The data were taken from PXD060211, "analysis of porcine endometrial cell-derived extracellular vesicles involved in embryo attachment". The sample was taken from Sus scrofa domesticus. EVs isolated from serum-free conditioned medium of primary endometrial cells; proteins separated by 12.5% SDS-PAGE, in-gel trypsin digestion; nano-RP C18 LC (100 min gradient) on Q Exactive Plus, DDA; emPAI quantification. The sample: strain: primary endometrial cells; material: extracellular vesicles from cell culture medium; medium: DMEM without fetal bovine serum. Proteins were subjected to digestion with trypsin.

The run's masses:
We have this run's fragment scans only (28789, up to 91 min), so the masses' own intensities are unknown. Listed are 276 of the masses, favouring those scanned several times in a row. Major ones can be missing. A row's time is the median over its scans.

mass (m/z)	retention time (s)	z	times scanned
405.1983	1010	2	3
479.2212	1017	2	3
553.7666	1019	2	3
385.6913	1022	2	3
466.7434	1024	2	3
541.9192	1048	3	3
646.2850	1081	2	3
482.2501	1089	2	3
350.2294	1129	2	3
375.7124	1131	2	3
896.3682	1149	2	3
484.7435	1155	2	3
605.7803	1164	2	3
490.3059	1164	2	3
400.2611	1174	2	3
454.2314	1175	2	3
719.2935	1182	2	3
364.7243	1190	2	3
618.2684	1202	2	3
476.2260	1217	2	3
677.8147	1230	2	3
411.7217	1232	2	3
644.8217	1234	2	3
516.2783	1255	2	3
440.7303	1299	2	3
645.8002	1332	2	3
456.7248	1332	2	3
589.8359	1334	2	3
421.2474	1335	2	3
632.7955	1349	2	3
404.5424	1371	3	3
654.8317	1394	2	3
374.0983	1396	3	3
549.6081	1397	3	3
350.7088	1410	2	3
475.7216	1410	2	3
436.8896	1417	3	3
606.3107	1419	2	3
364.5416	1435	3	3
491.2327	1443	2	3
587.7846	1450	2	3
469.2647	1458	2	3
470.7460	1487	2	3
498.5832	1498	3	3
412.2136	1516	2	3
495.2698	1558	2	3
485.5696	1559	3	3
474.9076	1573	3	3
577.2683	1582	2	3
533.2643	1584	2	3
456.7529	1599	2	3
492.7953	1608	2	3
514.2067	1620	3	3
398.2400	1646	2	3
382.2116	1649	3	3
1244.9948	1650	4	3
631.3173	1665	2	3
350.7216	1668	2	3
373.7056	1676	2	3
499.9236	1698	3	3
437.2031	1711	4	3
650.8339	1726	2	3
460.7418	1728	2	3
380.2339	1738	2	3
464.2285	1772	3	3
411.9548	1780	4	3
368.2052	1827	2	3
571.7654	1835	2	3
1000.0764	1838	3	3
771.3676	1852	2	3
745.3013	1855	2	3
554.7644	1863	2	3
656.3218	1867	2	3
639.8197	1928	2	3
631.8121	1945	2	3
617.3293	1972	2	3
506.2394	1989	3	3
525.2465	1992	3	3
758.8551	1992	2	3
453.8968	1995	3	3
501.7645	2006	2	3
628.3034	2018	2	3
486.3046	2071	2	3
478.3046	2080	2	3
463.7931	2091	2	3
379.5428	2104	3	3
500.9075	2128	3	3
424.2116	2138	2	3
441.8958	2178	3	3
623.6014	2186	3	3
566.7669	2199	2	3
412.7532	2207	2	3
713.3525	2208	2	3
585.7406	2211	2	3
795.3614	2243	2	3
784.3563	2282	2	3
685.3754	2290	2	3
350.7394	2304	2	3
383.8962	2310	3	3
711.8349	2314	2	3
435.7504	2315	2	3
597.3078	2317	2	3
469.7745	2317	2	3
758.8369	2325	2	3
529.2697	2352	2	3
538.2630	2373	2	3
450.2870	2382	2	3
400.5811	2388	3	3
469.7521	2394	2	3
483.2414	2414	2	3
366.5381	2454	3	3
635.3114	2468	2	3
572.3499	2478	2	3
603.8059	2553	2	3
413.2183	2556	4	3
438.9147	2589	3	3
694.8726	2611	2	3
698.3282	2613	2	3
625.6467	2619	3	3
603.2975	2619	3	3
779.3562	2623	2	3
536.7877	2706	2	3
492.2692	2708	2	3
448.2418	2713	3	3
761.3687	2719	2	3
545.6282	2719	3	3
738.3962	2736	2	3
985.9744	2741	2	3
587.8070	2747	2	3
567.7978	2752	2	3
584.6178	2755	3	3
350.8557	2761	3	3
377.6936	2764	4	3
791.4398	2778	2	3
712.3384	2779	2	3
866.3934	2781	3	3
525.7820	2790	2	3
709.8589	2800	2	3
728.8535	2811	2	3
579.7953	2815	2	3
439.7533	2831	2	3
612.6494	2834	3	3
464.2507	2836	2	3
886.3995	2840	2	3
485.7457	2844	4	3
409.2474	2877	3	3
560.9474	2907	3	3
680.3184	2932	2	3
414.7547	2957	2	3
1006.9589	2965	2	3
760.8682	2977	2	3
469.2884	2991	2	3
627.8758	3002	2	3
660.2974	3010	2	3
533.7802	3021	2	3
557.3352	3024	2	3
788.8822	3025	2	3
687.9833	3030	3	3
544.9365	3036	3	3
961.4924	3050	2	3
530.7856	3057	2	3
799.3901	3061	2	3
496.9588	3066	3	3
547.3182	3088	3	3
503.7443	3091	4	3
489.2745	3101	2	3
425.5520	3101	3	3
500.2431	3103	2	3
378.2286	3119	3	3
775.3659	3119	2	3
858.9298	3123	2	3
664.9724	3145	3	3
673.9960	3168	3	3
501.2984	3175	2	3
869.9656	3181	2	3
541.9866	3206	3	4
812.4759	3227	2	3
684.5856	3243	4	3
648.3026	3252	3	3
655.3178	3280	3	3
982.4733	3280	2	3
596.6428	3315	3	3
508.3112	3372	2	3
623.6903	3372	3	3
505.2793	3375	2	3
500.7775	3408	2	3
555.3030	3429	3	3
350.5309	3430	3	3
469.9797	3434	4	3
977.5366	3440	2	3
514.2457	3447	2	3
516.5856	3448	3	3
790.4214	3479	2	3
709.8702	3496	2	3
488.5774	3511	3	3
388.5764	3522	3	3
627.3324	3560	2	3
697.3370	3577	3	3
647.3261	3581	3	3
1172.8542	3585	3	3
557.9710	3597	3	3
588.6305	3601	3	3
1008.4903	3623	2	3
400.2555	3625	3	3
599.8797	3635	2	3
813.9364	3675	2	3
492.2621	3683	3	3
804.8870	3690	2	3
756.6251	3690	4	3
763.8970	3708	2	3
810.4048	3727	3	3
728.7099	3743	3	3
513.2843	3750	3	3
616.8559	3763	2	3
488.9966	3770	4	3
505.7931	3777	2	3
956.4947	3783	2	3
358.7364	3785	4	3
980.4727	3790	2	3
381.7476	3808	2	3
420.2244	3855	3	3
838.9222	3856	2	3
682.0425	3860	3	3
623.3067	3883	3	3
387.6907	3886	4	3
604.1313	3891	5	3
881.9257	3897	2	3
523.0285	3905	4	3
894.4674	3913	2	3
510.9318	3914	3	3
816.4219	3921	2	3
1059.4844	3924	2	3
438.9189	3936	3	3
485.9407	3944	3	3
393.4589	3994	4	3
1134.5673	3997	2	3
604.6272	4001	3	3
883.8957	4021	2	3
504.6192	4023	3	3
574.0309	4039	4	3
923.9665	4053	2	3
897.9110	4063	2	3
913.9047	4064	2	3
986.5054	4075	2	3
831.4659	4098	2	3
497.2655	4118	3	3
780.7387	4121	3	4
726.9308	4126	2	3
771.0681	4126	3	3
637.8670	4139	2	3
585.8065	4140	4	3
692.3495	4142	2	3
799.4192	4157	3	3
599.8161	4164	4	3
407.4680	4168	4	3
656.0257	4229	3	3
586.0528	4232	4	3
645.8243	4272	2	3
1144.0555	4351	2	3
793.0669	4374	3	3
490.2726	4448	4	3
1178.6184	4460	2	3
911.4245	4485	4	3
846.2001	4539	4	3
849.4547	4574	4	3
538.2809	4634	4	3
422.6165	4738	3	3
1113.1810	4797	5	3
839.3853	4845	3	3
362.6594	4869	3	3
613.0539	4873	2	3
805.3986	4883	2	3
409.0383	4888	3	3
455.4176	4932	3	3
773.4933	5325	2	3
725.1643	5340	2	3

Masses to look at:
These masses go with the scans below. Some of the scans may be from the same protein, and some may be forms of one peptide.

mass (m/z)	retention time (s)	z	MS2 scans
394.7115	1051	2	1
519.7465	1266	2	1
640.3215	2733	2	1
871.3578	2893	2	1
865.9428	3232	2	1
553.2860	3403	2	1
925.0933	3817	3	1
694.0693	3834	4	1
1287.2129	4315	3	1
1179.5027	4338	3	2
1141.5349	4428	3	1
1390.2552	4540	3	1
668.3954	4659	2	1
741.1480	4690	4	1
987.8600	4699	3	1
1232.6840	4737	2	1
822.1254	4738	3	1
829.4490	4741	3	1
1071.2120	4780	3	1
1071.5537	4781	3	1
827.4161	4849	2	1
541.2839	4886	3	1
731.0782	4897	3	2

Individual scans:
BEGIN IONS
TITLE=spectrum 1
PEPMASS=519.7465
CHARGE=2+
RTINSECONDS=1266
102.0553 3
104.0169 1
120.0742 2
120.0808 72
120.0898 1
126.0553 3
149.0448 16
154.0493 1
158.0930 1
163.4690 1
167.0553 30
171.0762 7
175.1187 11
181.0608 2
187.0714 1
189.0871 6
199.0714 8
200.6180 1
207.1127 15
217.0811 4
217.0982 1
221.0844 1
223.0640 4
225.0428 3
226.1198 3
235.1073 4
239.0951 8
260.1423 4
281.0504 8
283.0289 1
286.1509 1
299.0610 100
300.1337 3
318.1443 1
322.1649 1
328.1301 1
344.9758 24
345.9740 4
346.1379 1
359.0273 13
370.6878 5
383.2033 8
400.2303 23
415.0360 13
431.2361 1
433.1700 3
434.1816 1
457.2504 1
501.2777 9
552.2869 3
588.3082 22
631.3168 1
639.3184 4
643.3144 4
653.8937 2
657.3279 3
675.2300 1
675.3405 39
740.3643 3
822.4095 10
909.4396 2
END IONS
Annotation: a1 at 102.0553, imm F at 120.0808, y1-17 at 158.0930, y1 at 175.1187, a2 at 189.0871, b2-18 at 199.0714, int SF-28 at 207.1127, b2 at 217.0811, int SF-18 at 217.0982, int PQ at 226.1198, int SF at 235.1073, y2-17 at 286.1509, b3-18 at 346.1379, y3-17 at 383.2033, y3 at 400.2303, b4-18 at 433.1700, y4 at 501.2777, y5 at 588.3082, y6-18 at 657.3279, y6 at 675.3405, y7 at 822.4095, y8 at 909.4396
Putative peptide: ESFSSTPQR
Conf.: confident, 99%

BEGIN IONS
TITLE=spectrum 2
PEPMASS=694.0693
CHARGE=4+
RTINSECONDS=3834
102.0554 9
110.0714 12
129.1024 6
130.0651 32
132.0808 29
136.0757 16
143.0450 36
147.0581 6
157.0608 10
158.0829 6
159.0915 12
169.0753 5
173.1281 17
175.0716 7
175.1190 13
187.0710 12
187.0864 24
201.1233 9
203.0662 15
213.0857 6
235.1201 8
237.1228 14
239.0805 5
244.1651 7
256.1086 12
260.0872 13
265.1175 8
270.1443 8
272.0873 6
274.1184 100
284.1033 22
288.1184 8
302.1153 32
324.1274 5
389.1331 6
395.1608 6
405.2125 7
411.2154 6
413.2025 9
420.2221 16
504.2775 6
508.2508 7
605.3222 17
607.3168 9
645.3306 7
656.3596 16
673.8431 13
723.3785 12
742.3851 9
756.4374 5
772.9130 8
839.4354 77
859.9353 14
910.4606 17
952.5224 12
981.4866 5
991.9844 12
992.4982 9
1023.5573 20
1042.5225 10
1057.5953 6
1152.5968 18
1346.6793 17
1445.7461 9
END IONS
Annotation: imm E at 102.0554, imm H at 110.0714, imm Y at 136.0757, imm W at 159.0915, int TV-28 at 173.1281, int SD-28 at 175.0716, y1 at 175.1190, int GE at 187.0710, int TV at 201.1233, int SD at 203.0662, int PH at 235.1201, int TY-28 at 237.1228, int SDG at 260.0872, int TY at 265.1175, a2 at 274.1184, b2-18 at 284.1033, int GET at 288.1184, b2 at 302.1153, int GHE at 324.1274, int SDGE at 389.1331, y3 at 405.2125, y7-18^2 at 411.2154, y7^2 at 420.2221, y4 at 504.2775, y5 at 605.3222, y11^2 at 645.3306, y12^2 at 673.8431, y13^2 at 723.3785, y6 at 742.3851, y14^2 at 772.9130, y7 at 839.4354, y15^2 at 859.9353, y16^2 at 910.4606, y8 at 952.5224, y17^2 at 991.9844, y9 at 1023.5573, y18^2 at 1042.5225, y10 at 1152.5968, y12 at 1346.6793, y13 at 1445.7461
Putative peptide: DWSDGETYTC[+71.0371]VVGHEALPHTVTER
Conf.: fairly confident, 90%

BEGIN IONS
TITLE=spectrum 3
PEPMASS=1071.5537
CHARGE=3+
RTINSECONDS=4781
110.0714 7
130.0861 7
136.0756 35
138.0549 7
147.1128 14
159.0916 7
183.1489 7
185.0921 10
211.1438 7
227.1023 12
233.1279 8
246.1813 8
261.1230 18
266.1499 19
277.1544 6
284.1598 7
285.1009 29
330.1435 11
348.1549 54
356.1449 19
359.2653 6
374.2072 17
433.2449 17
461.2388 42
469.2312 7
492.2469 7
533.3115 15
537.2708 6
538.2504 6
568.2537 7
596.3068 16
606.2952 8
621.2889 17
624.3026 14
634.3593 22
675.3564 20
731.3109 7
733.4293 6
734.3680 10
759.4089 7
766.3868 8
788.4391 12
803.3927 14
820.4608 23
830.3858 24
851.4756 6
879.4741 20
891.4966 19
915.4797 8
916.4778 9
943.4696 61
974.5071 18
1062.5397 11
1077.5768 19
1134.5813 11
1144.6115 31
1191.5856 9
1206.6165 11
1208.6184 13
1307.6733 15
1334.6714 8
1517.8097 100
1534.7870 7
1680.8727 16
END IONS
Annotation: imm H at 110.0714, y1-17 at 130.0861, imm Y at 136.0756, y1 at 147.1128, imm W at 159.0916, y2 at 246.1813, int PPA at 266.1499, int PSV at 284.1598, b2 at 285.1009, int PEE at 356.1449, y3 at 359.2653, int PEEL at 469.2312, int PPAPE at 492.2469, y4 at 533.3115, b5 at 568.2537, int PPAPEE at 621.2889, y5 at 634.3593, b6 at 731.3109, y6 at 733.4293, b7-64 at 766.3868, y7 at 820.4608, b7 at 830.3858, b8-64 at 879.4741, y8 at 891.4966, a8 at 915.4797, a8 M+1 at 916.4778, b8 at 943.4696, y9 at 1077.5768, y20^2 at 1134.5813, b11-64 at 1144.6115, y10 at 1206.6165, b11 at 1208.6184, y11 at 1334.6714, y13 at 1534.7870
Putative peptide: HM[+15.9949]PSVYVLPPAPEELSLQEWASVTC[+71.0371]LVK picked at isotope +2
Conf.: fairly confident, 85%
Other possibilities: H[+15.9949]MPSVYVLPPAPEELSLQEWASVTC[+71.0371]LVK picked at isotope +2 [doubtful, 5%]
Localization is not certain.

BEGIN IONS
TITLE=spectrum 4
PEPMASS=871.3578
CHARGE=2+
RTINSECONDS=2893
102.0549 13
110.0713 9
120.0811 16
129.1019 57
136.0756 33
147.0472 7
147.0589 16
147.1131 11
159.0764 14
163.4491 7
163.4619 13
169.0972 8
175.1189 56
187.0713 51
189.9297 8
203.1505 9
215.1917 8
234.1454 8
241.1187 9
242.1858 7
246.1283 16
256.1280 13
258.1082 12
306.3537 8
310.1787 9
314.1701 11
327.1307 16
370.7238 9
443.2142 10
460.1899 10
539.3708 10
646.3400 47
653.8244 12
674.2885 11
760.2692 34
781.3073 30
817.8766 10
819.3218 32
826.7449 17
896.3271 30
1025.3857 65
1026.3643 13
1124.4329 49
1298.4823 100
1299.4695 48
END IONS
Annotation: imm E at 102.0549, a2 at 159.0764, y1 at 175.1189, b2 at 187.0713, b3 at 258.1082, b4-18 at 327.1307, y6 at 781.3073, y7 at 896.3271, y8 at 1025.3857, y9 at 1124.4329, y10 at 1298.4823
Putative peptide: GEASVC[+71.0371]VEDW[+31.9898]ESGDR
Conf.: doubtful, 35%

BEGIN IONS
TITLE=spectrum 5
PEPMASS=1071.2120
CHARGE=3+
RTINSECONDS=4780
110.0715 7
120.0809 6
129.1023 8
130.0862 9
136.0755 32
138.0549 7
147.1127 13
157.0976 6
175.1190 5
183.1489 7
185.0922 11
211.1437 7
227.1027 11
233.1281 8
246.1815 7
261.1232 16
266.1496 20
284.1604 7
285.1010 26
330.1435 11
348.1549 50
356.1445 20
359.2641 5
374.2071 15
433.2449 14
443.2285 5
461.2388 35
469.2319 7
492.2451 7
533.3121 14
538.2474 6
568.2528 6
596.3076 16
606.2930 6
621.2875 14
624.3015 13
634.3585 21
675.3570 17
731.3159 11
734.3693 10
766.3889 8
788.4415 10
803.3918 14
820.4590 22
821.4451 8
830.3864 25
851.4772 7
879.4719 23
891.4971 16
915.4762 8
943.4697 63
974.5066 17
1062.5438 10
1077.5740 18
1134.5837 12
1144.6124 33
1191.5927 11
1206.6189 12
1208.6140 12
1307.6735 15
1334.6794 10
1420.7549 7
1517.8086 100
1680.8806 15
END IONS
Annotation: imm H at 110.0715, y1-18 at 129.1023, y1-17 at 130.0862, imm Y at 136.0755, y1 at 147.1127, y2 at 246.1815, int PPA at 266.1496, int PSV at 284.1604, b2 at 285.1010, int PEE at 356.1445, y3 at 359.2641, int PEEL at 469.2319, int PPAPE at 492.2451, y4 at 533.3121, b5 at 568.2528, int PPAPEE at 621.2875, y5 at 634.3585, b6 at 731.3159, b7-64 at 766.3889, y7 at 820.4590, b7 at 830.3864, b8-64 at 879.4719, y8 at 891.4971, a8 at 915.4762, b8 at 943.4697, y9 at 1077.5740, y20^2 at 1134.5837, b11-64 at 1144.6124, y10 at 1206.6189, b11 at 1208.6140, y11 at 1334.6794
Putative peptide: HM[+15.9949]PSVYVLPPAPEELSLQEWASVTC[+71.0371]LVK picked at isotope +1
Conf.: fairly confident, 85%
Other possibilities: H[+15.9949]MPSVYVLPPAPEELSLQEWASVTC[+71.0371]LVK picked at isotope +1 [doubtful, 5%]
Localization is not certain.

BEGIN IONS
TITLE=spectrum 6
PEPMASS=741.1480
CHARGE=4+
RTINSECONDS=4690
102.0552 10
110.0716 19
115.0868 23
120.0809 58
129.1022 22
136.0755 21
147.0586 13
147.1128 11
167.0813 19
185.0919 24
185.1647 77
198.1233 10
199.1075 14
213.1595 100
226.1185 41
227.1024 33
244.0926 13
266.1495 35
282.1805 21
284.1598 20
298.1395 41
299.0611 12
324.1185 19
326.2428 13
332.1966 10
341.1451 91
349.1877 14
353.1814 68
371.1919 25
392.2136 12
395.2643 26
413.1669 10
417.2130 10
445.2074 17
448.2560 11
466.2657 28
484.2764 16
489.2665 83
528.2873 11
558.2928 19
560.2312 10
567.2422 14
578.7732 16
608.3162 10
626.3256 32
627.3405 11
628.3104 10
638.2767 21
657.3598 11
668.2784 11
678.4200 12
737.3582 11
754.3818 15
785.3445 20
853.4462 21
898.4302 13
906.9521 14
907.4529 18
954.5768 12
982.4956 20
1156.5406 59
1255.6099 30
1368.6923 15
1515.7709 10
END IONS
Annotation: imm E at 102.0552, imm H at 110.0716, imm F at 120.0809, y1-18 at 129.1022, y1 at 147.1128, int PS-18 at 167.0813, int PS at 185.0919, a2 at 185.1647, int PQ-28 at 198.1233, int PE-28 at 199.1075, b2 at 213.1595, int PQ at 226.1185, int PE at 227.1024, int QD at 244.0926, int PSV-18 at 266.1495, int PSV at 284.1598, int PEA at 298.1395, b3 at 326.2428, int AFL at 332.1966, int PQD at 341.1451, int PSVS at 371.1919, y4 at 392.2136, int DPEA at 413.1669, int PEAF at 445.2074, int PSVSI at 484.2764, y5 at 489.2665, int PEAFL at 558.2928, int PQDPE at 567.2422, y10^2 at 578.7732, y6-18 at 608.3162, y6 at 626.3256, y11^2 at 628.3104, int PQDPEA at 638.2767, int PEAFLV at 657.3598, b7-18 at 678.4200, y7-17 at 737.3582, y7 at 754.3818, y8 at 853.4462, y16-17^2 at 898.4302, y16^2 at 906.9521, y16^2 M+1 at 907.4529, y9 at 982.4956, y10 at 1156.5406, y11 at 1255.6099, y12 at 1368.6923, y13 at 1515.7709
Putative peptide: VLLPSVSIPQDPEAFLVC[+71.0371]EVQHPSGTK
Conf.: fairly confident, 90%

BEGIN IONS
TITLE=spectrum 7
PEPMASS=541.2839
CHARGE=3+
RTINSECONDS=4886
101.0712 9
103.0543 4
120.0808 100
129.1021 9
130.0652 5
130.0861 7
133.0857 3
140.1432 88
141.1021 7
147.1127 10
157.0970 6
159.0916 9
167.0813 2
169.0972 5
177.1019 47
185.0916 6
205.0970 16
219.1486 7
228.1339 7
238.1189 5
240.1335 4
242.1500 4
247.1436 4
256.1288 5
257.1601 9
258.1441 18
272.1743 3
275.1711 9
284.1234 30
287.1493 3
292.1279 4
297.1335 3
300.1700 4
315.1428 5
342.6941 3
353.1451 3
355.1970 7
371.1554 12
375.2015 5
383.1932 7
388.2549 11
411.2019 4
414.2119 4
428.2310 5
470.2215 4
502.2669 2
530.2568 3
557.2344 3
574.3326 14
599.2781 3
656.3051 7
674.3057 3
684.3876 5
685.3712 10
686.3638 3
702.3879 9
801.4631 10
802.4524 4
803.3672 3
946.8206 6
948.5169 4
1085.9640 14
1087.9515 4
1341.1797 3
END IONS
Annotation: imm Q at 101.0712, imm F at 120.0808, y1-18 at 129.1021, y1-17 at 130.0861, int PA-28 at 141.1021, y1 at 147.1127, int SP-28 at 157.0970, imm W at 159.0916, int SP-18 at 167.0813, int PA at 169.0972, a2 at 177.1019, int SP at 185.0916, b2 at 205.0970, int VF-28 at 219.1486, int VQ at 228.1339, int SPA-18 at 238.1189, int LQ at 242.1500, int VF at 247.1436, int SPA at 256.1288, y2-18 at 257.1601, y2-17 at 258.1441, int WL-28 at 272.1743, y2 at 275.1711, int PAD at 284.1234, int QW-28 at 287.1493, b3 at 292.1279, int WL at 300.1700, int QW at 315.1428, int SPAD at 371.1554, int FVQ at 375.2015, int PADV at 383.1932, y3 at 388.2549, int VQW at 414.2119, int QWL at 428.2310, int PADVF at 530.2568, b6-18 at 557.2344, y4 at 574.3326, b7-18 at 656.3051, b7 at 674.3057, y5-17 at 685.3712, y5 at 702.3879, y6 at 801.4631, b8-18 at 803.3672, y7 at 948.5169
Putative peptide: GFSPADVFVQWLQK
Conf.: confident, 99%

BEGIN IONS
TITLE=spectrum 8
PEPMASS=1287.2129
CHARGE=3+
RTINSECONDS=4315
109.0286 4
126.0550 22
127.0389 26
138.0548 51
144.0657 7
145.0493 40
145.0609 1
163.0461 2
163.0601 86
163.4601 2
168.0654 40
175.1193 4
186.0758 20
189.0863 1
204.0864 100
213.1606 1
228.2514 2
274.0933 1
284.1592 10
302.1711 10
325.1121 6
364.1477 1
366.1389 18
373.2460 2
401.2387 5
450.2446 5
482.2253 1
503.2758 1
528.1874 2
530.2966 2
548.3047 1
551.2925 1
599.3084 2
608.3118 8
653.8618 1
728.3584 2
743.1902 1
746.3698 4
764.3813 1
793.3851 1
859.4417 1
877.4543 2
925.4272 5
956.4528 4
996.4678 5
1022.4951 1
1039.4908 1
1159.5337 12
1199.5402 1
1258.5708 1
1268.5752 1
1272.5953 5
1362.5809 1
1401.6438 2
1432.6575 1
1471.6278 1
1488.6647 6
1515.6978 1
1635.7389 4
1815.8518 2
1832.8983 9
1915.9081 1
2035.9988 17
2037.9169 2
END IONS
Annotation: HexNAc fragment oxonium at 138.0548, HexNAc fragment oxonium at 144.0657, HexNAc-2H2O oxonium at 168.0654, y1 at 175.1193, HexNAc-H2O oxonium at 186.0758, b2 at 189.0863, HexNAc oxonium at 204.0864, int IV at 213.1606, b3-18 at 284.1592, b3 at 302.1711, int FSE at 364.1477, HexHexNAc oxonium at 366.1389, a4 at 373.2460, b4 at 401.2387, y4 at 450.2446, Hex2HexNAc oxonium at 528.1874, b5-18 at 530.2966, b5 at 548.3047, y5 at 551.2925, y6 at 608.3118, b7-18 at 746.3698, b7 at 764.3813, y8 at 793.3851, b8-18 at 859.4417, b8 at 877.4543, y9 at 956.4528, y12-17 at 1268.5752, Y0 at 1832.8983, Y1 at 2035.9988
Putative peptide: TSIVFSEIYAN(+2026.69)GTFGAR
Conf.: fairly confident, 90%

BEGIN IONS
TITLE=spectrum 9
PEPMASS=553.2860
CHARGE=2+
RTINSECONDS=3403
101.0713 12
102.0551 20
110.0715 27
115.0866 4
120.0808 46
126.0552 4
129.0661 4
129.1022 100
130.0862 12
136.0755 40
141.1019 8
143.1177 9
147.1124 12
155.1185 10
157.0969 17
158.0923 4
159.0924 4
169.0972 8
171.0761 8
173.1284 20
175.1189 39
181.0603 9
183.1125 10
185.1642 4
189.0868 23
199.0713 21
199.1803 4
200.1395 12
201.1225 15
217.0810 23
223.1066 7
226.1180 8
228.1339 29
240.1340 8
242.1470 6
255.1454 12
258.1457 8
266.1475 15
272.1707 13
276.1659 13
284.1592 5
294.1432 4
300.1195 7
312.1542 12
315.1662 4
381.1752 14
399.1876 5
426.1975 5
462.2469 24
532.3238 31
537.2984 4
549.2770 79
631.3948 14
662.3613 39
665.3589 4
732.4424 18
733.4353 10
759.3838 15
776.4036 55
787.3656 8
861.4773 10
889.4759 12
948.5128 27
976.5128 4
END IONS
Annotation: a1 at 102.0551, y1-17 at 158.0923, imm W at 159.0924, y1 at 175.1189, a2 at 189.0868, b2-18 at 199.0713, b2 at 217.0810, y2 at 276.1659, b3-18 at 312.1542, int SLN at 315.1662, b4-18 at 426.1975, y3 at 462.2469, y4 at 549.2770, y5 at 662.3613, y6-17 at 759.3838, y6 at 776.4036, y8 at 976.5128
Putative peptide: ESLNISWTR
Conf.: confident, 99%
Likely interfering peptide: GVSETVFLPR (2+, m/z 552.81): b2 at 157.0969, y2 at 272.1707, y4 at 532.3238, y5 at 631.3948, y6 at 732.4424, y7 at 861.4773, y8 at 948.5128

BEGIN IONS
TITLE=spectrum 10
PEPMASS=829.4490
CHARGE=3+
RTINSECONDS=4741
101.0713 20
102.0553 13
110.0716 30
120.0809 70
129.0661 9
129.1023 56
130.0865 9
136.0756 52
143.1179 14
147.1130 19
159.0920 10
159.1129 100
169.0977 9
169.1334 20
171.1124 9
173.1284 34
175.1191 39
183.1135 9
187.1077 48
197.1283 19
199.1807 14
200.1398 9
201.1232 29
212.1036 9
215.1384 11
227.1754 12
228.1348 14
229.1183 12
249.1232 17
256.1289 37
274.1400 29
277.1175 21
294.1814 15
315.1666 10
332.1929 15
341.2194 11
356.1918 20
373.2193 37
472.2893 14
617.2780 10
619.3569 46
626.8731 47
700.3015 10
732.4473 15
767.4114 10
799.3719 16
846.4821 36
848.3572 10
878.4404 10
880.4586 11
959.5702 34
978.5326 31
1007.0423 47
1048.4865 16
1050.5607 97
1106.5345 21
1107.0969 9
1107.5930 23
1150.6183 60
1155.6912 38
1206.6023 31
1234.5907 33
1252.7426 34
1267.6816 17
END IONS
Annotation: imm Q at 101.0713, imm E at 102.0553, imm F at 120.0809, a2 at 159.1129, b2-18 at 169.0977, int PV-28 at 169.1334, int SI-28 at 173.1284, y1 at 175.1191, int SI-18 at 183.1135, b2 at 187.1077, int PV at 197.1283, int SI at 201.1232, y4-17^2 at 228.1348, b3-18 at 256.1289, b3 at 274.1400, int PPV at 294.1814, int LNI at 341.2194, y3-17 at 356.1918, y3 at 373.2193, y4 at 472.2893, y5 at 619.3569, y11^2 at 626.8731, y6 at 732.4473, y21^3 at 767.4114, y7 at 846.4821, y8 at 959.5702, y17^2 at 978.5326, y18^2 at 1007.0423, y19^2 at 1050.5607, b11 at 1106.5345, y20^2 at 1107.0969, y20^2 M+1 at 1107.5930, y21^2 at 1150.6183, y10 at 1155.6912, a12 at 1206.6023, b12 at 1234.5907, y11 at 1252.7426
Putative peptide: SVSISGPVVEEQPPVLNIFVPTR + a sodium ion in place of a proton (+21.982 Da) (site open)
Conf.: fairly confident, 90%

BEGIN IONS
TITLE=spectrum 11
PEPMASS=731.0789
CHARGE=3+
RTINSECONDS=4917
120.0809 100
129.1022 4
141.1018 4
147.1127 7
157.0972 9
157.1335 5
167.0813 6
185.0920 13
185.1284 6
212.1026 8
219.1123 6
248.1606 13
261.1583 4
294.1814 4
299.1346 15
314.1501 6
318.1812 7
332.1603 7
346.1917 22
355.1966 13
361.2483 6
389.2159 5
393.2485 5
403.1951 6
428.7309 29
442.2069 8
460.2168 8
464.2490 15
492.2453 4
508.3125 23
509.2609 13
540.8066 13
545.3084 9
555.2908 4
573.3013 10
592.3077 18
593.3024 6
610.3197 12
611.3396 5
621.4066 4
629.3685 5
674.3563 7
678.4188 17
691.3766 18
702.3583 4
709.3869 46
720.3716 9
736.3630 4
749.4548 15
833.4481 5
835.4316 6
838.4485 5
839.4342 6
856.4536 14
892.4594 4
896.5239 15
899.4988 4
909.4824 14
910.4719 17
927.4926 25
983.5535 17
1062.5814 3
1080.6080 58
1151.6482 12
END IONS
Annotation: imm F at 120.0809, y1-18 at 129.1022, y1 at 147.1127, int SP-28 at 157.0972, int AI-28 at 157.1335, int SP-18 at 167.0813, int SP at 185.0920, int AI at 185.1284, b2 at 212.1026, int FA at 219.1123, y2 at 248.1606, int IF at 261.1583, b3 at 299.1346, int PSF-18 at 314.1501, int VFA at 318.1812, int PSF at 332.1603, y3 at 361.2483, int FAGI at 389.2159, int APSF at 403.1951, int PSFAG at 460.2168, b5-17 at 492.2453, y4 at 508.3125, y10^2 at 540.8066, int PSFAGI at 573.3013, b6-18 at 592.3077, b6 at 610.3197, int PITVFA at 629.3685, y6 at 678.4188, b7-18 at 691.3766, b7 at 709.3869, y7 at 749.4548, b8-18 at 838.4485, b8-17 at 839.4342, b8 at 856.4536, y8 at 896.5239, a9 at 899.4988, b9-18 at 909.4824, b9-17 at 910.4719, b9 at 927.4926, y9 at 983.5535, y10 at 1080.6080, y11 at 1151.6482
Putative peptide: PNSPITVFAIAPSFAGIFLTK
Conf.: confident, 99%

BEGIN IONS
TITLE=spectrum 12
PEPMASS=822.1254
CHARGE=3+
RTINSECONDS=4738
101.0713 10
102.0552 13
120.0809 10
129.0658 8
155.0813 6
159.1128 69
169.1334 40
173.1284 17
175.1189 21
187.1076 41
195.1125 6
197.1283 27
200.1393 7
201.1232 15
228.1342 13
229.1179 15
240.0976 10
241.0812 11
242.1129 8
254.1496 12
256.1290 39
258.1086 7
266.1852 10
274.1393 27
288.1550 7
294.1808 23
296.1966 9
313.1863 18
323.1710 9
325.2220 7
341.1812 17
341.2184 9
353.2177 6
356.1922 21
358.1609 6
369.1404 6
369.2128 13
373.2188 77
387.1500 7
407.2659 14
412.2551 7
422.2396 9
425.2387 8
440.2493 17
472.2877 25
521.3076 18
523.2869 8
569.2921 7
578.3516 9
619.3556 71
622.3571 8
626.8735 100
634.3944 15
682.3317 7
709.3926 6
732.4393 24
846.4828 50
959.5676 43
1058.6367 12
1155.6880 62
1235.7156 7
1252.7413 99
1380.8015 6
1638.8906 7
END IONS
Against scan 10, the neutral mass is about 21.97 Da lighter. Shared peaks include that scan's y4, y5, y6, y7, y8, y10, y11 and y11^2.
Annotation: imm Q at 101.0713, imm E at 102.0552, imm F at 120.0809, int GP at 155.0813, a2 at 159.1128, int PV-28 at 169.1334, int SI-28 at 173.1284, y1 at 175.1189, b2 at 187.1076, int PP at 195.1125, int PV at 197.1283, int SI at 201.1232, y4-17^2 at 228.1342, int VE at 229.1179, int EQ-18 at 240.0976, int SGP at 242.1129, int GPV at 254.1496, b3-18 at 256.1290, int EQ at 258.1086, b3 at 274.1393, int SIS at 288.1550, int PPV at 294.1808, int PVV at 296.1966, int QPP at 323.1710, int SGPV at 341.1812, int LNI at 341.2184, int GPVV at 353.2177, y3-17 at 356.1922, int VEE at 358.1609, int EEQ-18 at 369.1404, b4-18 at 369.2128, y3 at 373.2188, int EEQ at 387.1500, int PPVL at 407.2659, int QPPV at 422.2396, int PVVE at 425.2387, y4 at 472.2877, y9-17^2 at 521.3076, y10^2 at 578.3516, y5 at 619.3556, y11^2 at 626.8735, int PPVLNI at 634.3944, b8-18 at 709.3926, y6 at 732.4393, y7 at 846.4828, y8 at 959.5676, y9 at 1058.6367, y10 at 1155.6880, y11-17 at 1235.7156, y11 at 1252.7413, y12 at 1380.8015, y14 at 1638.8906
Putative peptide: SVSISGPVVEEQPPVLNIFVPTR
Conf.: fairly confident, 90%

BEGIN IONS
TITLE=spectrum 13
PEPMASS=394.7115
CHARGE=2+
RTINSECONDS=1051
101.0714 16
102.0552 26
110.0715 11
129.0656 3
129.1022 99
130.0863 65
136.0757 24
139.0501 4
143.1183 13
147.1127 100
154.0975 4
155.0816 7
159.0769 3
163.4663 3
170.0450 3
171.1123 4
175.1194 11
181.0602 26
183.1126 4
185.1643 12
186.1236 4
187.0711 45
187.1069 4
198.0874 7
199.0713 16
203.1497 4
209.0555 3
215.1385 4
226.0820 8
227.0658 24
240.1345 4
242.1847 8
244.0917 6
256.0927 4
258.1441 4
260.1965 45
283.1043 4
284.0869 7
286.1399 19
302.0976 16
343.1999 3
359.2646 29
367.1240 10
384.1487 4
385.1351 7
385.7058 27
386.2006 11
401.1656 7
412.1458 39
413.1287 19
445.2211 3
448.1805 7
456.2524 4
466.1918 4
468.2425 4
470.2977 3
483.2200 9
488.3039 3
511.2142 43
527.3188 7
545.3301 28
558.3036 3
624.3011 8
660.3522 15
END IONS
Annotation: a1 at 101.0714, imm E at 102.0552, y1-18 at 129.1022, y1-17 at 130.0863, y1 at 147.1127, int GE-28 at 159.0769, int GE at 187.0711, b2-18 at 226.0820, b2-17 at 227.0658, y2-18 at 242.1847, b2 at 244.0917, y2 at 260.1965, b3-18 at 283.1043, b3-17 at 284.0869, int GEV at 286.1399, int DGE at 302.0976, y3 at 359.2646, prec-18^2 at 385.7058, prec-17^2 at 386.2006, int DGEV at 401.1656, b4-18 at 412.1458, b4-17 at 413.1287, y4-18 at 470.2977, y4 at 488.3039, b5-18 at 511.2142, y5-18 at 527.3188, y5 at 545.3301, b6-18 at 624.3011, y6 at 660.3522
Putative peptide: QDGEVLK
Conf.: confident, 99%

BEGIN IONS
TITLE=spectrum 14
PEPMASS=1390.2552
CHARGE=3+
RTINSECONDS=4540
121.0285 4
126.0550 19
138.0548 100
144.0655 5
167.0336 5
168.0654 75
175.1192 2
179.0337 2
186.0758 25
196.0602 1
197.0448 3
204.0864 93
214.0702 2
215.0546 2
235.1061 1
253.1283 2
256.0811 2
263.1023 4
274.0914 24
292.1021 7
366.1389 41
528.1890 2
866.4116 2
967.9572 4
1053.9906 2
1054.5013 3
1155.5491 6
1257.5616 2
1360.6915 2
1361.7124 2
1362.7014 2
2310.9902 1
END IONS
Annotation: none made
Putative peptide: none found

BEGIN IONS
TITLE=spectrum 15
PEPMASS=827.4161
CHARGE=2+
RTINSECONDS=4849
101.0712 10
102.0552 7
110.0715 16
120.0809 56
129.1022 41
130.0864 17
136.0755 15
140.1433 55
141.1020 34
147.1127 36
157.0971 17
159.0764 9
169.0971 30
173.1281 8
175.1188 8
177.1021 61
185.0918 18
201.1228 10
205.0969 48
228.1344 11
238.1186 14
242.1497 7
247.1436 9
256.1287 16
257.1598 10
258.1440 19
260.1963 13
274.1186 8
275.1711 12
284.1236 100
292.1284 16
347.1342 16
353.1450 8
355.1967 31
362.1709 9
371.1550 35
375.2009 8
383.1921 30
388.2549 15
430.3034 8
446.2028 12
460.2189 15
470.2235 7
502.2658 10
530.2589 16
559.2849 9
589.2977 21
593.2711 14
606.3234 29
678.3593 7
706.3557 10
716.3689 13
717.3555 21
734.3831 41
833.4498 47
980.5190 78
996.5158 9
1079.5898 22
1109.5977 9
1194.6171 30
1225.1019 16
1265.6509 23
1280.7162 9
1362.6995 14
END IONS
Against scan 7, this peptide measures about 31.99 Da heavier. Shared peaks include that scan's b2, b3, y1, y2 and y3. Shifted by that mass: that scan's y4 to 606.3234, y5 to 734.3831, y6 to 833.4498, y7 to 980.5190.
Annotation: imm Q at 101.0712, imm F at 120.0809, y1-18 at 129.1022, y1-17 at 130.0864, int PA-28 at 141.1020, y1 at 147.1127, int SP-28 at 157.0971, int PA at 169.0971, a2 at 177.1021, int SP at 185.0918, b2 at 205.0969, int VQ at 228.1344, int SPA-18 at 238.1186, int LQ at 242.1497, int VF at 247.1436, int SPA at 256.1287, y2-18 at 257.1598, y2-17 at 258.1440, b3-18 at 274.1186, y2 at 275.1711, int PAD at 284.1236, b3 at 292.1284, int QW(+31.99) at 347.1342, int DVF at 362.1709, int SPAD at 371.1550, int FVQ at 375.2009, int PADV at 383.1921, y3 at 388.2549, int VQW(+31.99) at 446.2028, b5 at 460.2189, int PADVF at 530.2589, int VQW(+31.99)L at 559.2849, y4-17 at 589.2977, int FVQW(+31.99) at 593.2711, y4 at 606.3234, y12-18^2 at 716.3689, y5-17 at 717.3555, y5 at 734.3831, y6 at 833.4498, y7 at 980.5190, y8 at 1079.5898, y9 at 1194.6171, y10 at 1265.6509, y11 at 1362.6995
Putative peptide: GFSPADVFVQW(+31.99)LQK
Conf.: fairly confident, 90%

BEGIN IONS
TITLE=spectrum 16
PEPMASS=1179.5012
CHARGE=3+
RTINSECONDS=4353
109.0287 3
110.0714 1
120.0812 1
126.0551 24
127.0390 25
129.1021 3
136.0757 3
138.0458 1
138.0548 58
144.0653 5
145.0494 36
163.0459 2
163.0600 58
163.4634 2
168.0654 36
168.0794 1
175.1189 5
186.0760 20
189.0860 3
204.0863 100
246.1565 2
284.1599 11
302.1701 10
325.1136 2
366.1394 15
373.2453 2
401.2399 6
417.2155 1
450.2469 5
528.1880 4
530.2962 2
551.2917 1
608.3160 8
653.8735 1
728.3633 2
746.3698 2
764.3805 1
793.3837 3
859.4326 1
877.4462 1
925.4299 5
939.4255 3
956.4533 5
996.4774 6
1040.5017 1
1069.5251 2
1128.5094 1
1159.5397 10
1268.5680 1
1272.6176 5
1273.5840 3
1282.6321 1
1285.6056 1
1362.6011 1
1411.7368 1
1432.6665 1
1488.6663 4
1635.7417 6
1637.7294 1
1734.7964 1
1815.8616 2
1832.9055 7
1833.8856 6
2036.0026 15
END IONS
Annotation: imm F at 120.0812, imm Y at 136.0757, HexNAc fragment oxonium at 138.0548, HexNAc fragment oxonium at 144.0653, HexNAc-2H2O oxonium at 168.0654, y1 at 175.1189, HexNAc-H2O oxonium at 186.0760, b2 at 189.0860, HexNAc oxonium at 204.0863, y2 at 246.1565, b3-18 at 284.1599, b3 at 302.1701, HexHexNAc oxonium at 366.1394, a4 at 373.2453, b4 at 401.2399, y4 at 450.2469, Hex2HexNAc oxonium at 528.1880, b5-18 at 530.2962, y5 at 551.2917, y6 at 608.3160, b7-18 at 746.3698, b7 at 764.3805, y8 at 793.3837, y9-17 at 939.4255, y9 at 956.4533, y10 at 1069.5251, y12-17 at 1268.5680, b12 at 1282.6321, y12 at 1285.6056, y13 at 1432.6665, Y0 at 1832.9055, Y1 at 2036.0026
Putative peptide: TSIVFSEIYAN(+1702.58)GTFGAR picked at isotope +1
Conf.: fairly confident, 90%

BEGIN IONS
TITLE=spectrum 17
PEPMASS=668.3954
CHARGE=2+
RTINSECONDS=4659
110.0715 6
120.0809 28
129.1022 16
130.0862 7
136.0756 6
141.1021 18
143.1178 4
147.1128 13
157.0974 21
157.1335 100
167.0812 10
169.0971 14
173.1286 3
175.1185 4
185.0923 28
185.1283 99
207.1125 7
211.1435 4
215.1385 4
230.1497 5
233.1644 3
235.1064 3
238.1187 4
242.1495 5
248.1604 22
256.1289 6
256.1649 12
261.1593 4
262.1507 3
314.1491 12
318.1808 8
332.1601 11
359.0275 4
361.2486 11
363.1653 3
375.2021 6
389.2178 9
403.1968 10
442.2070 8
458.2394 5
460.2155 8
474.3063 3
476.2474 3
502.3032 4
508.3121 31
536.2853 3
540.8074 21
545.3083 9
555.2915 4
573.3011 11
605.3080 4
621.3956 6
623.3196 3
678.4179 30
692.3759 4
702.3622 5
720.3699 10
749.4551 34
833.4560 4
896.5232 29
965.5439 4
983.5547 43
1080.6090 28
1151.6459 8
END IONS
Relative to scan 11, the neutral mass is about 855.44 Da lighter. Shared peaks include scan 11's y4, y6, y7, y8, y9, y10, y10^2 and y11.
Annotation: imm F at 120.0809, y1-18 at 129.1022, y1-17 at 130.0862, int AP-28 at 141.1021, y1 at 147.1128, int PS-28 at 157.0974, a2 at 157.1335, int PS-18 at 167.0812, int AP at 169.0971, int PS at 185.0923, b2 at 185.1283, int SF-28 at 207.1125, int LT at 215.1385, y2-18 at 230.1497, int IF-28 at 233.1644, int SF at 235.1064, int APS-18 at 238.1187, int AGI at 242.1495, y2 at 248.1604, int APS at 256.1289, b3 at 256.1649, int IF at 261.1593, int PSF-18 at 314.1491, int GIF at 318.1808, int PSF at 332.1601, int SFAG at 363.1653, int FAGI at 389.2178, int APSF at 403.1968, int PSFAG at 460.2155, y4 at 508.3121, y10^2 at 540.8074, int PSFAGI at 573.3011, y5 at 621.3956, y6 at 678.4179, y7 at 749.4551, y8 at 896.5232, y9-18 at 965.5439, y9 at 983.5547, y10 at 1080.6090, y11 at 1151.6459
Putative peptide: AIAPSFAGIFLTK
Conf.: fairly confident, 90%

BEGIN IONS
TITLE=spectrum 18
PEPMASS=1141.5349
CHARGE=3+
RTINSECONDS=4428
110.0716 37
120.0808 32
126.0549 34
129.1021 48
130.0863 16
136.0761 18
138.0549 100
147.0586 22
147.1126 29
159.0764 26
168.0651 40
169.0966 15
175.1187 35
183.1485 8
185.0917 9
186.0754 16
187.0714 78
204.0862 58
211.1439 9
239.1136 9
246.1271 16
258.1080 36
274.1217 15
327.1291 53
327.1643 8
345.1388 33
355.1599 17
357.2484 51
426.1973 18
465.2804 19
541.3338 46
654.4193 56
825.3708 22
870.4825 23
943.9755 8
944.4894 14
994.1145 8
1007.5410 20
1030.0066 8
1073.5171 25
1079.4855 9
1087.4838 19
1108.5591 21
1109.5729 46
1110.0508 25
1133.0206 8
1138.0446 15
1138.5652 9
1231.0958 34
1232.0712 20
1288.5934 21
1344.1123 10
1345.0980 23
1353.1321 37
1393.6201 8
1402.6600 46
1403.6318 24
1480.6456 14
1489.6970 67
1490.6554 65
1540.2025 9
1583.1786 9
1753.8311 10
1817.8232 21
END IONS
Annotation: imm H at 110.0716, imm F at 120.0808, y1-18 at 129.1021, y1-17 at 130.0863, y1 at 147.1126, a2 at 159.0764, int LP-28 at 183.1485, int PS at 185.0917, b2 at 187.0714, int LP at 211.1439, int TH at 239.1136, int VC[+71.0371]-28 at 246.1271, b3 at 258.1080, int VC[+71.0371] at 274.1217, b4-18 at 327.1291, b4 at 345.1388, y3 at 357.2484, b5-18 at 426.1973, y5 at 541.3338, y6 at 654.4193, y8 at 870.4825, y16^2 at 943.9755, y9 at 1007.5410, y18^2 at 1030.0066, y19^2 at 1073.5171, y20^2 at 1138.0446, y21^2 at 1231.0958, y22^2 at 1288.5934, y23-18^2 at 1344.1123, y23^2 at 1353.1321, y24^2 at 1402.6600, b26-18^2 at 1480.6456, y25^2 at 1489.6970
Putative peptide: GEASVC[+71.0371]VEDWESGDRFTC[+71.0371]TVTHTDLPSPLK picked at isotope +1
Conf.: fairly confident, 90%

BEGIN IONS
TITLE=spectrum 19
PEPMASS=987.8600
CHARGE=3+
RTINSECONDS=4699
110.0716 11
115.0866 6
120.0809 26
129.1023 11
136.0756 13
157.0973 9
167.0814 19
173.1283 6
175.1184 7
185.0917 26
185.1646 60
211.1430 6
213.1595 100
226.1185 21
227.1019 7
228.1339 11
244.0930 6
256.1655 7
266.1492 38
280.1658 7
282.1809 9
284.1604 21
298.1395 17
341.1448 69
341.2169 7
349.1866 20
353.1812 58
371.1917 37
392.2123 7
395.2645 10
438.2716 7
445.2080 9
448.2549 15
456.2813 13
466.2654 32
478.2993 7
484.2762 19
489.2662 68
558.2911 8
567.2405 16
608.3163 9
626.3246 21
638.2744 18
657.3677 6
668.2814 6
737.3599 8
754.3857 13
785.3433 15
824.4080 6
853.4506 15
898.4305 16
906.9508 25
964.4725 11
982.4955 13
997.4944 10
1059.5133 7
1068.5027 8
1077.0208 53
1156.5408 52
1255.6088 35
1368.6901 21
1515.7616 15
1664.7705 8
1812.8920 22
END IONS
Same neutral mass as scan 6, in a different charge state and at about the same time. The peaks in common include scan 6's y7, y8, y9, y10, y11, y12, y13 and y16^2.
Annotation: imm H at 110.0716, imm F at 120.0809, y1-18 at 129.1023, int PS-28 at 157.0973, int PS-18 at 167.0814, int PS at 185.0917, a2 at 185.1646, int LP at 211.1430, b2 at 213.1595, int PQ at 226.1185, int PE at 227.1019, int VQ at 228.1339, int QD at 244.0930, int PSV-18 at 266.1492, int PSV at 284.1604, int PEA at 298.1395, int PQD at 341.1448, int PSVS at 371.1917, y4 at 392.2123, int PEAF at 445.2080, int PSVSI at 484.2762, y5 at 489.2662, int PEAFL at 558.2911, int PQDPE at 567.2405, y6-18 at 608.3163, y6 at 626.3246, int PQDPEA at 638.2744, y7-17 at 737.3599, y7 at 754.3857, y8 at 853.4506, y16-17^2 at 898.4305, y16^2 at 906.9508, y17^2 at 964.4725, y9 at 982.4955, y19-17^2 at 1068.5027, y19^2 at 1077.0208, y10 at 1156.5408, y11 at 1255.6088, y12 at 1368.6901, y13 at 1515.7616, y16 at 1812.8920
Putative peptide: VLLPSVSIPQDPEAFLVC[+71.0371]EVQHPSGTK
Conf.: fairly confident, 90%

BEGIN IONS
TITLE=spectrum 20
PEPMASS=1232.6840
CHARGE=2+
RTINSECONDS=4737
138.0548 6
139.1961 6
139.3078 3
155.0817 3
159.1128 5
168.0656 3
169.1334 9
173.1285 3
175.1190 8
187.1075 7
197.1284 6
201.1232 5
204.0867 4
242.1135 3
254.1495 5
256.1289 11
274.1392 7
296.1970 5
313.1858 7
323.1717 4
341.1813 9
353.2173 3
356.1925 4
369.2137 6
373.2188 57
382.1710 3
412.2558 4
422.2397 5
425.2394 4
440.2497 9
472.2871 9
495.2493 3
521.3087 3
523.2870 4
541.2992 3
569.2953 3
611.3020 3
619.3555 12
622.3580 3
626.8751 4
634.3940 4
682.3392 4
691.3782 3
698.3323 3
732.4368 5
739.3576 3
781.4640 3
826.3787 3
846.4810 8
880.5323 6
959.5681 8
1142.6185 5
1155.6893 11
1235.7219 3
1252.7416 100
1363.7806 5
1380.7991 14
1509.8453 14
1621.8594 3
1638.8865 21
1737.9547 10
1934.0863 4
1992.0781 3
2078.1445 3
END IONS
The same neutral mass as scan 12, at another charge and at about the same time. Recurring here: scan 12's y6, y7, y8, y10, y11, y11^2, y12 and y14.
Annotation: int GP at 155.0817, a2 at 159.1128, int PV-28 at 169.1334, int SI-28 at 173.1285, y1 at 175.1190, b2 at 187.1075, int PV at 197.1284, int SI at 201.1232, int SGP at 242.1135, int GPV at 254.1495, b3-18 at 256.1289, b3 at 274.1392, int PVV at 296.1970, int QPP at 323.1717, int SGPV at 341.1813, int GPVV at 353.2173, y3-17 at 356.1925, b4-18 at 369.2137, y3 at 373.2188, int QPPV at 422.2397, int PVVE at 425.2394, y4 at 472.2871, int PPVLN at 521.3087, y5 at 619.3555, y11^2 at 626.8751, int PPVLNI at 634.3940, int PVVEEQ at 682.3392, y6 at 732.4368, y7 at 846.4810, y8 at 959.5681, y10 at 1155.6893, y11-17 at 1235.7219, y11 at 1252.7416, y12-17 at 1363.7806, y12 at 1380.7991, y13 at 1509.8453, y14-17 at 1621.8594, y14 at 1638.8865, y15 at 1737.9547, y17 at 1934.0863, y19 at 2078.1445
Putative peptide: SVSISGPVVEEQPPVLNIFVPTR
Conf.: fairly confident, 90%

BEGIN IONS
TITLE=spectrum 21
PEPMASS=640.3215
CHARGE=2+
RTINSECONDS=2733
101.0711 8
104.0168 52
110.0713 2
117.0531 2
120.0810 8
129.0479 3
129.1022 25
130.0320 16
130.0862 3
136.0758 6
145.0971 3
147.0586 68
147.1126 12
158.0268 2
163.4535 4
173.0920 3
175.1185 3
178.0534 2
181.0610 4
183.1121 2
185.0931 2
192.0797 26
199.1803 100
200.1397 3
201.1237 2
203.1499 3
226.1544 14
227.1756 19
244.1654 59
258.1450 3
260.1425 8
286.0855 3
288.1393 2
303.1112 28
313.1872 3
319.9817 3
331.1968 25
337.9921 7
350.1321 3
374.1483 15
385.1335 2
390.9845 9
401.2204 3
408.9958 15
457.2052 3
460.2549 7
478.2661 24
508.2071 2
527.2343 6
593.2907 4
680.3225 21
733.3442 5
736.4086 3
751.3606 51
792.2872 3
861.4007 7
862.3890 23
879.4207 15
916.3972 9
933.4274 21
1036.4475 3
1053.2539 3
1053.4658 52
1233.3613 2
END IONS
Annotation: imm Q at 101.0711, imm F at 120.0810, y1-18 at 129.1022, y1-17 at 130.0862, y1 at 147.1126, int SP at 185.0931, a2 at 199.1803, y2-18 at 226.1544, b2 at 227.1756, y2 at 244.1654, int IC[+71.0371]-28 at 260.1425, int IC[+71.0371] at 288.1393, int C[+71.0371]Q at 303.1112, y3-18 at 313.1872, y3 at 331.1968, int SDF at 350.1321, int C[+71.0371]QA at 374.1483, b3 at 401.2204, y4-18 at 460.2549, y4 at 478.2661, y9^2 at 527.2343, y5 at 593.2907, y6 at 680.3225, y7-18 at 733.3442, y7 at 751.3606, y8-18 at 861.4007, y8-17 at 862.3890, y8 at 879.4207, y9-17 at 1036.4475, y9 at 1053.4658
Putative peptide: LIC[+71.0371]QASDFSPK
Conf.: fairly confident, 90%

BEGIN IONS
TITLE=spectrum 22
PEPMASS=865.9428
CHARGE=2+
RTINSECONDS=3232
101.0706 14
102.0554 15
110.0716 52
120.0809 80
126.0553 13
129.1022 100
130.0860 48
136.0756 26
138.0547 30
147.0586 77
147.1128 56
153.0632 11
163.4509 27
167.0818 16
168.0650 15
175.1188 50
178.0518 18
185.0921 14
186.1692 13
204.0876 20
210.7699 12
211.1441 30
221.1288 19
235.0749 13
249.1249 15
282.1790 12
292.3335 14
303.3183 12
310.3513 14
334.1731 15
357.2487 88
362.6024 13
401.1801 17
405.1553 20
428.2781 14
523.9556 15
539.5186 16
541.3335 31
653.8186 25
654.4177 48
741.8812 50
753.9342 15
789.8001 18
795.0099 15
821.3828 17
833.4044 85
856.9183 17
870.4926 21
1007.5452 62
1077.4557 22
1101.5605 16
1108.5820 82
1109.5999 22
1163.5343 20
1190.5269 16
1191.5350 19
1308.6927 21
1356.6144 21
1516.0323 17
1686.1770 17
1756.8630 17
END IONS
Annotation: imm H at 110.0716, imm F at 120.0809, y1-18 at 129.1022, y1-17 at 130.0860, y1 at 147.1128, int PS-18 at 167.0818, int PS at 185.0921, int LP at 211.1441, a2 at 221.1288, b2 at 249.1249, y3 at 357.2487, b3-18 at 405.1553, y5 at 541.3335, y6 at 654.4177, y13^2 at 741.8812, y8 at 870.4926, y9 at 1007.5452, b9 at 1077.4557, y10 at 1108.5820, b12-18 at 1356.6144
Putative peptide: FTC[+71.0371]TVTHTDLPSPLK
Conf.: fairly confident, 90%

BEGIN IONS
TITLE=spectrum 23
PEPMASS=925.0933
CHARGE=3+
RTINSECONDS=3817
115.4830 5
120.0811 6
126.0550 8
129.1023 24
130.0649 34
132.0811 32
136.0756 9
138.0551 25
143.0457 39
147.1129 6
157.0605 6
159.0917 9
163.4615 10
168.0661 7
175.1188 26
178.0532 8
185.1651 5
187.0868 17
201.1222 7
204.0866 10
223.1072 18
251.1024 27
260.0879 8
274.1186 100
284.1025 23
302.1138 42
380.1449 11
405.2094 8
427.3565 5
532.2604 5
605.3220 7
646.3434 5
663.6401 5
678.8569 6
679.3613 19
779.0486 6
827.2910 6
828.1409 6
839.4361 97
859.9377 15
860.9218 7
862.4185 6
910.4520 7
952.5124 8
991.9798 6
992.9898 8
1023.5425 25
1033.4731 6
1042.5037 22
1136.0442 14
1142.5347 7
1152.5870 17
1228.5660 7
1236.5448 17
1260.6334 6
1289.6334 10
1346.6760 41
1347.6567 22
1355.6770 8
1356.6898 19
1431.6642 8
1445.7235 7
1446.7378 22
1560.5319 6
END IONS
Same neutral mass as scan 2, at another charge and at about the same time. Shared peaks include scan 2's y9, y10, y12, y13, y15^2, y16^2, y17^2 and y18^2.
Annotation: imm Y at 136.0756, imm W at 159.0917, y1 at 175.1188, int TV at 201.1222, int SDG at 260.0879, a2 at 274.1186, b2-18 at 284.1025, b2 at 302.1138, y3 at 405.2094, y5 at 605.3220, y7 at 839.4361, y15^2 at 859.9377, y16^2 at 910.4520, y8 at 952.5124, y17^2 at 991.9798, y9 at 1023.5425, y18^2 at 1042.5037, y10 at 1152.5870, y22^2 at 1236.5448, y11 at 1289.6334, y12 at 1346.6760, y13 at 1445.7235
Putative peptide: DWSDGETYTC[+71.0371]VVGHEALPHTVTER
Conf.: fairly confident, 90%

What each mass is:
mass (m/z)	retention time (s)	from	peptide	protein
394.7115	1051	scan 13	QDGEVLK	Ig mu chain C region (A0A8D0WBN2)
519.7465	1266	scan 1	ESFSSTPQR	Ig mu chain C region (A0A8D0WBN2)
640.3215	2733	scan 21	LIC[+71.0371]QASDFSPK	Ig mu chain C region (A0A8D0WBN2)
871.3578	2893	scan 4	GEASVC[+71.0371]VEDW[+31.9898]ESGDR (only a guess)	Ig mu chain C region (A0A8D0WBN2), if the peptide is right
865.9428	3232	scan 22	FTC[+71.0371]TVTHTDLPSPLK	Ig mu chain C region (A0A8D0WBN2)
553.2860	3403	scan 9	ESLNISWTR	Ig mu chain C region (A0A8D0WBN2)
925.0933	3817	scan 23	DWSDGETYTC[+71.0371]VVGHEALPHTVTER	Ig mu chain C region (A0A8D0WBN2)
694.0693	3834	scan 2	DWSDGETYTC[+71.0371]VVGHEALPHTVTER	Ig mu chain C region (A0A8D0WBN2)
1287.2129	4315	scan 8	TSIVFSEIYAN(+2026.69)GTFGAR	Ig mu chain C region (A0A8D0WBN2)
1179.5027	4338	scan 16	TSIVFSEIYAN(+1702.58)GTFGAR picked at isotope +1	Ig mu chain C region (A0A8D0WBN2)
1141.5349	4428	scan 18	GEASVC[+71.0371]VEDWESGDRFTC[+71.0371]TVTHTDLPSPLK picked at isotope +1	Ig mu chain C region (A0A8D0WBN2)
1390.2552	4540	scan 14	no label	-
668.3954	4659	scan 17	AIAPSFAGIFLTK	Ig mu chain C region (A0A8D0WBN2)
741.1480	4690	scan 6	VLLPSVSIPQDPEAFLVC[+71.0371]EVQHPSGTK	Ig mu chain C region (A0A8D0WBN2)
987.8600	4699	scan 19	VLLPSVSIPQDPEAFLVC[+71.0371]EVQHPSGTK	Ig mu chain C region (A0A8D0WBN2)
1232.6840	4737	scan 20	SVSISGPVVEEQPPVLNIFVPTR	Ig mu chain C region (A0A8D0WBN2)
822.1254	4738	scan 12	SVSISGPVVEEQPPVLNIFVPTR	Ig mu chain C region (A0A8D0WBN2)
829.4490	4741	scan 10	SVSISGPVVEEQPPVLNIFVPTR plus a sodium ion in place of a proton (+21.982 Da), site not determined	Ig mu chain C region (A0A8D0WBN2)
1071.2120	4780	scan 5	HM[+15.9949]PSVYVLPPAPEELSLQEWASVTC[+71.0371]LVK picked at isotope +1 (site uncertain)	Ig mu chain C region (A0A8D0WBN2)
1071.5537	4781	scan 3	HM[+15.9949]PSVYVLPPAPEELSLQEWASVTC[+71.0371]LVK picked at isotope +2 (site uncertain)	Ig mu chain C region (A0A8D0WBN2)
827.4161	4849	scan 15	GFSPADVFVQW(+31.99)LQK	Ig mu chain C region (A0A8D0WBN2)
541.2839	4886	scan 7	GFSPADVFVQWLQK	Ig mu chain C region (A0A8D0WBN2)
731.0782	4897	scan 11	PNSPITVFAIAPSFAGIFLTK	Ig mu chain C region (A0A8D0WBN2)

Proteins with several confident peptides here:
- Scans 1, 2, 3, 5, 6, 7, 8, 9, 10, 11, 12, 13, 15, 16, 17, 18, 19, 20, 21, 22 and 23: 14 peptides of Ig mu chain C region (A0A8D0WBN2). These scans cover residues 258-316, 320-330, 404-424, 439-501, 513-554 and 592-615 of its 662 residues. Scan 4 may belong here too.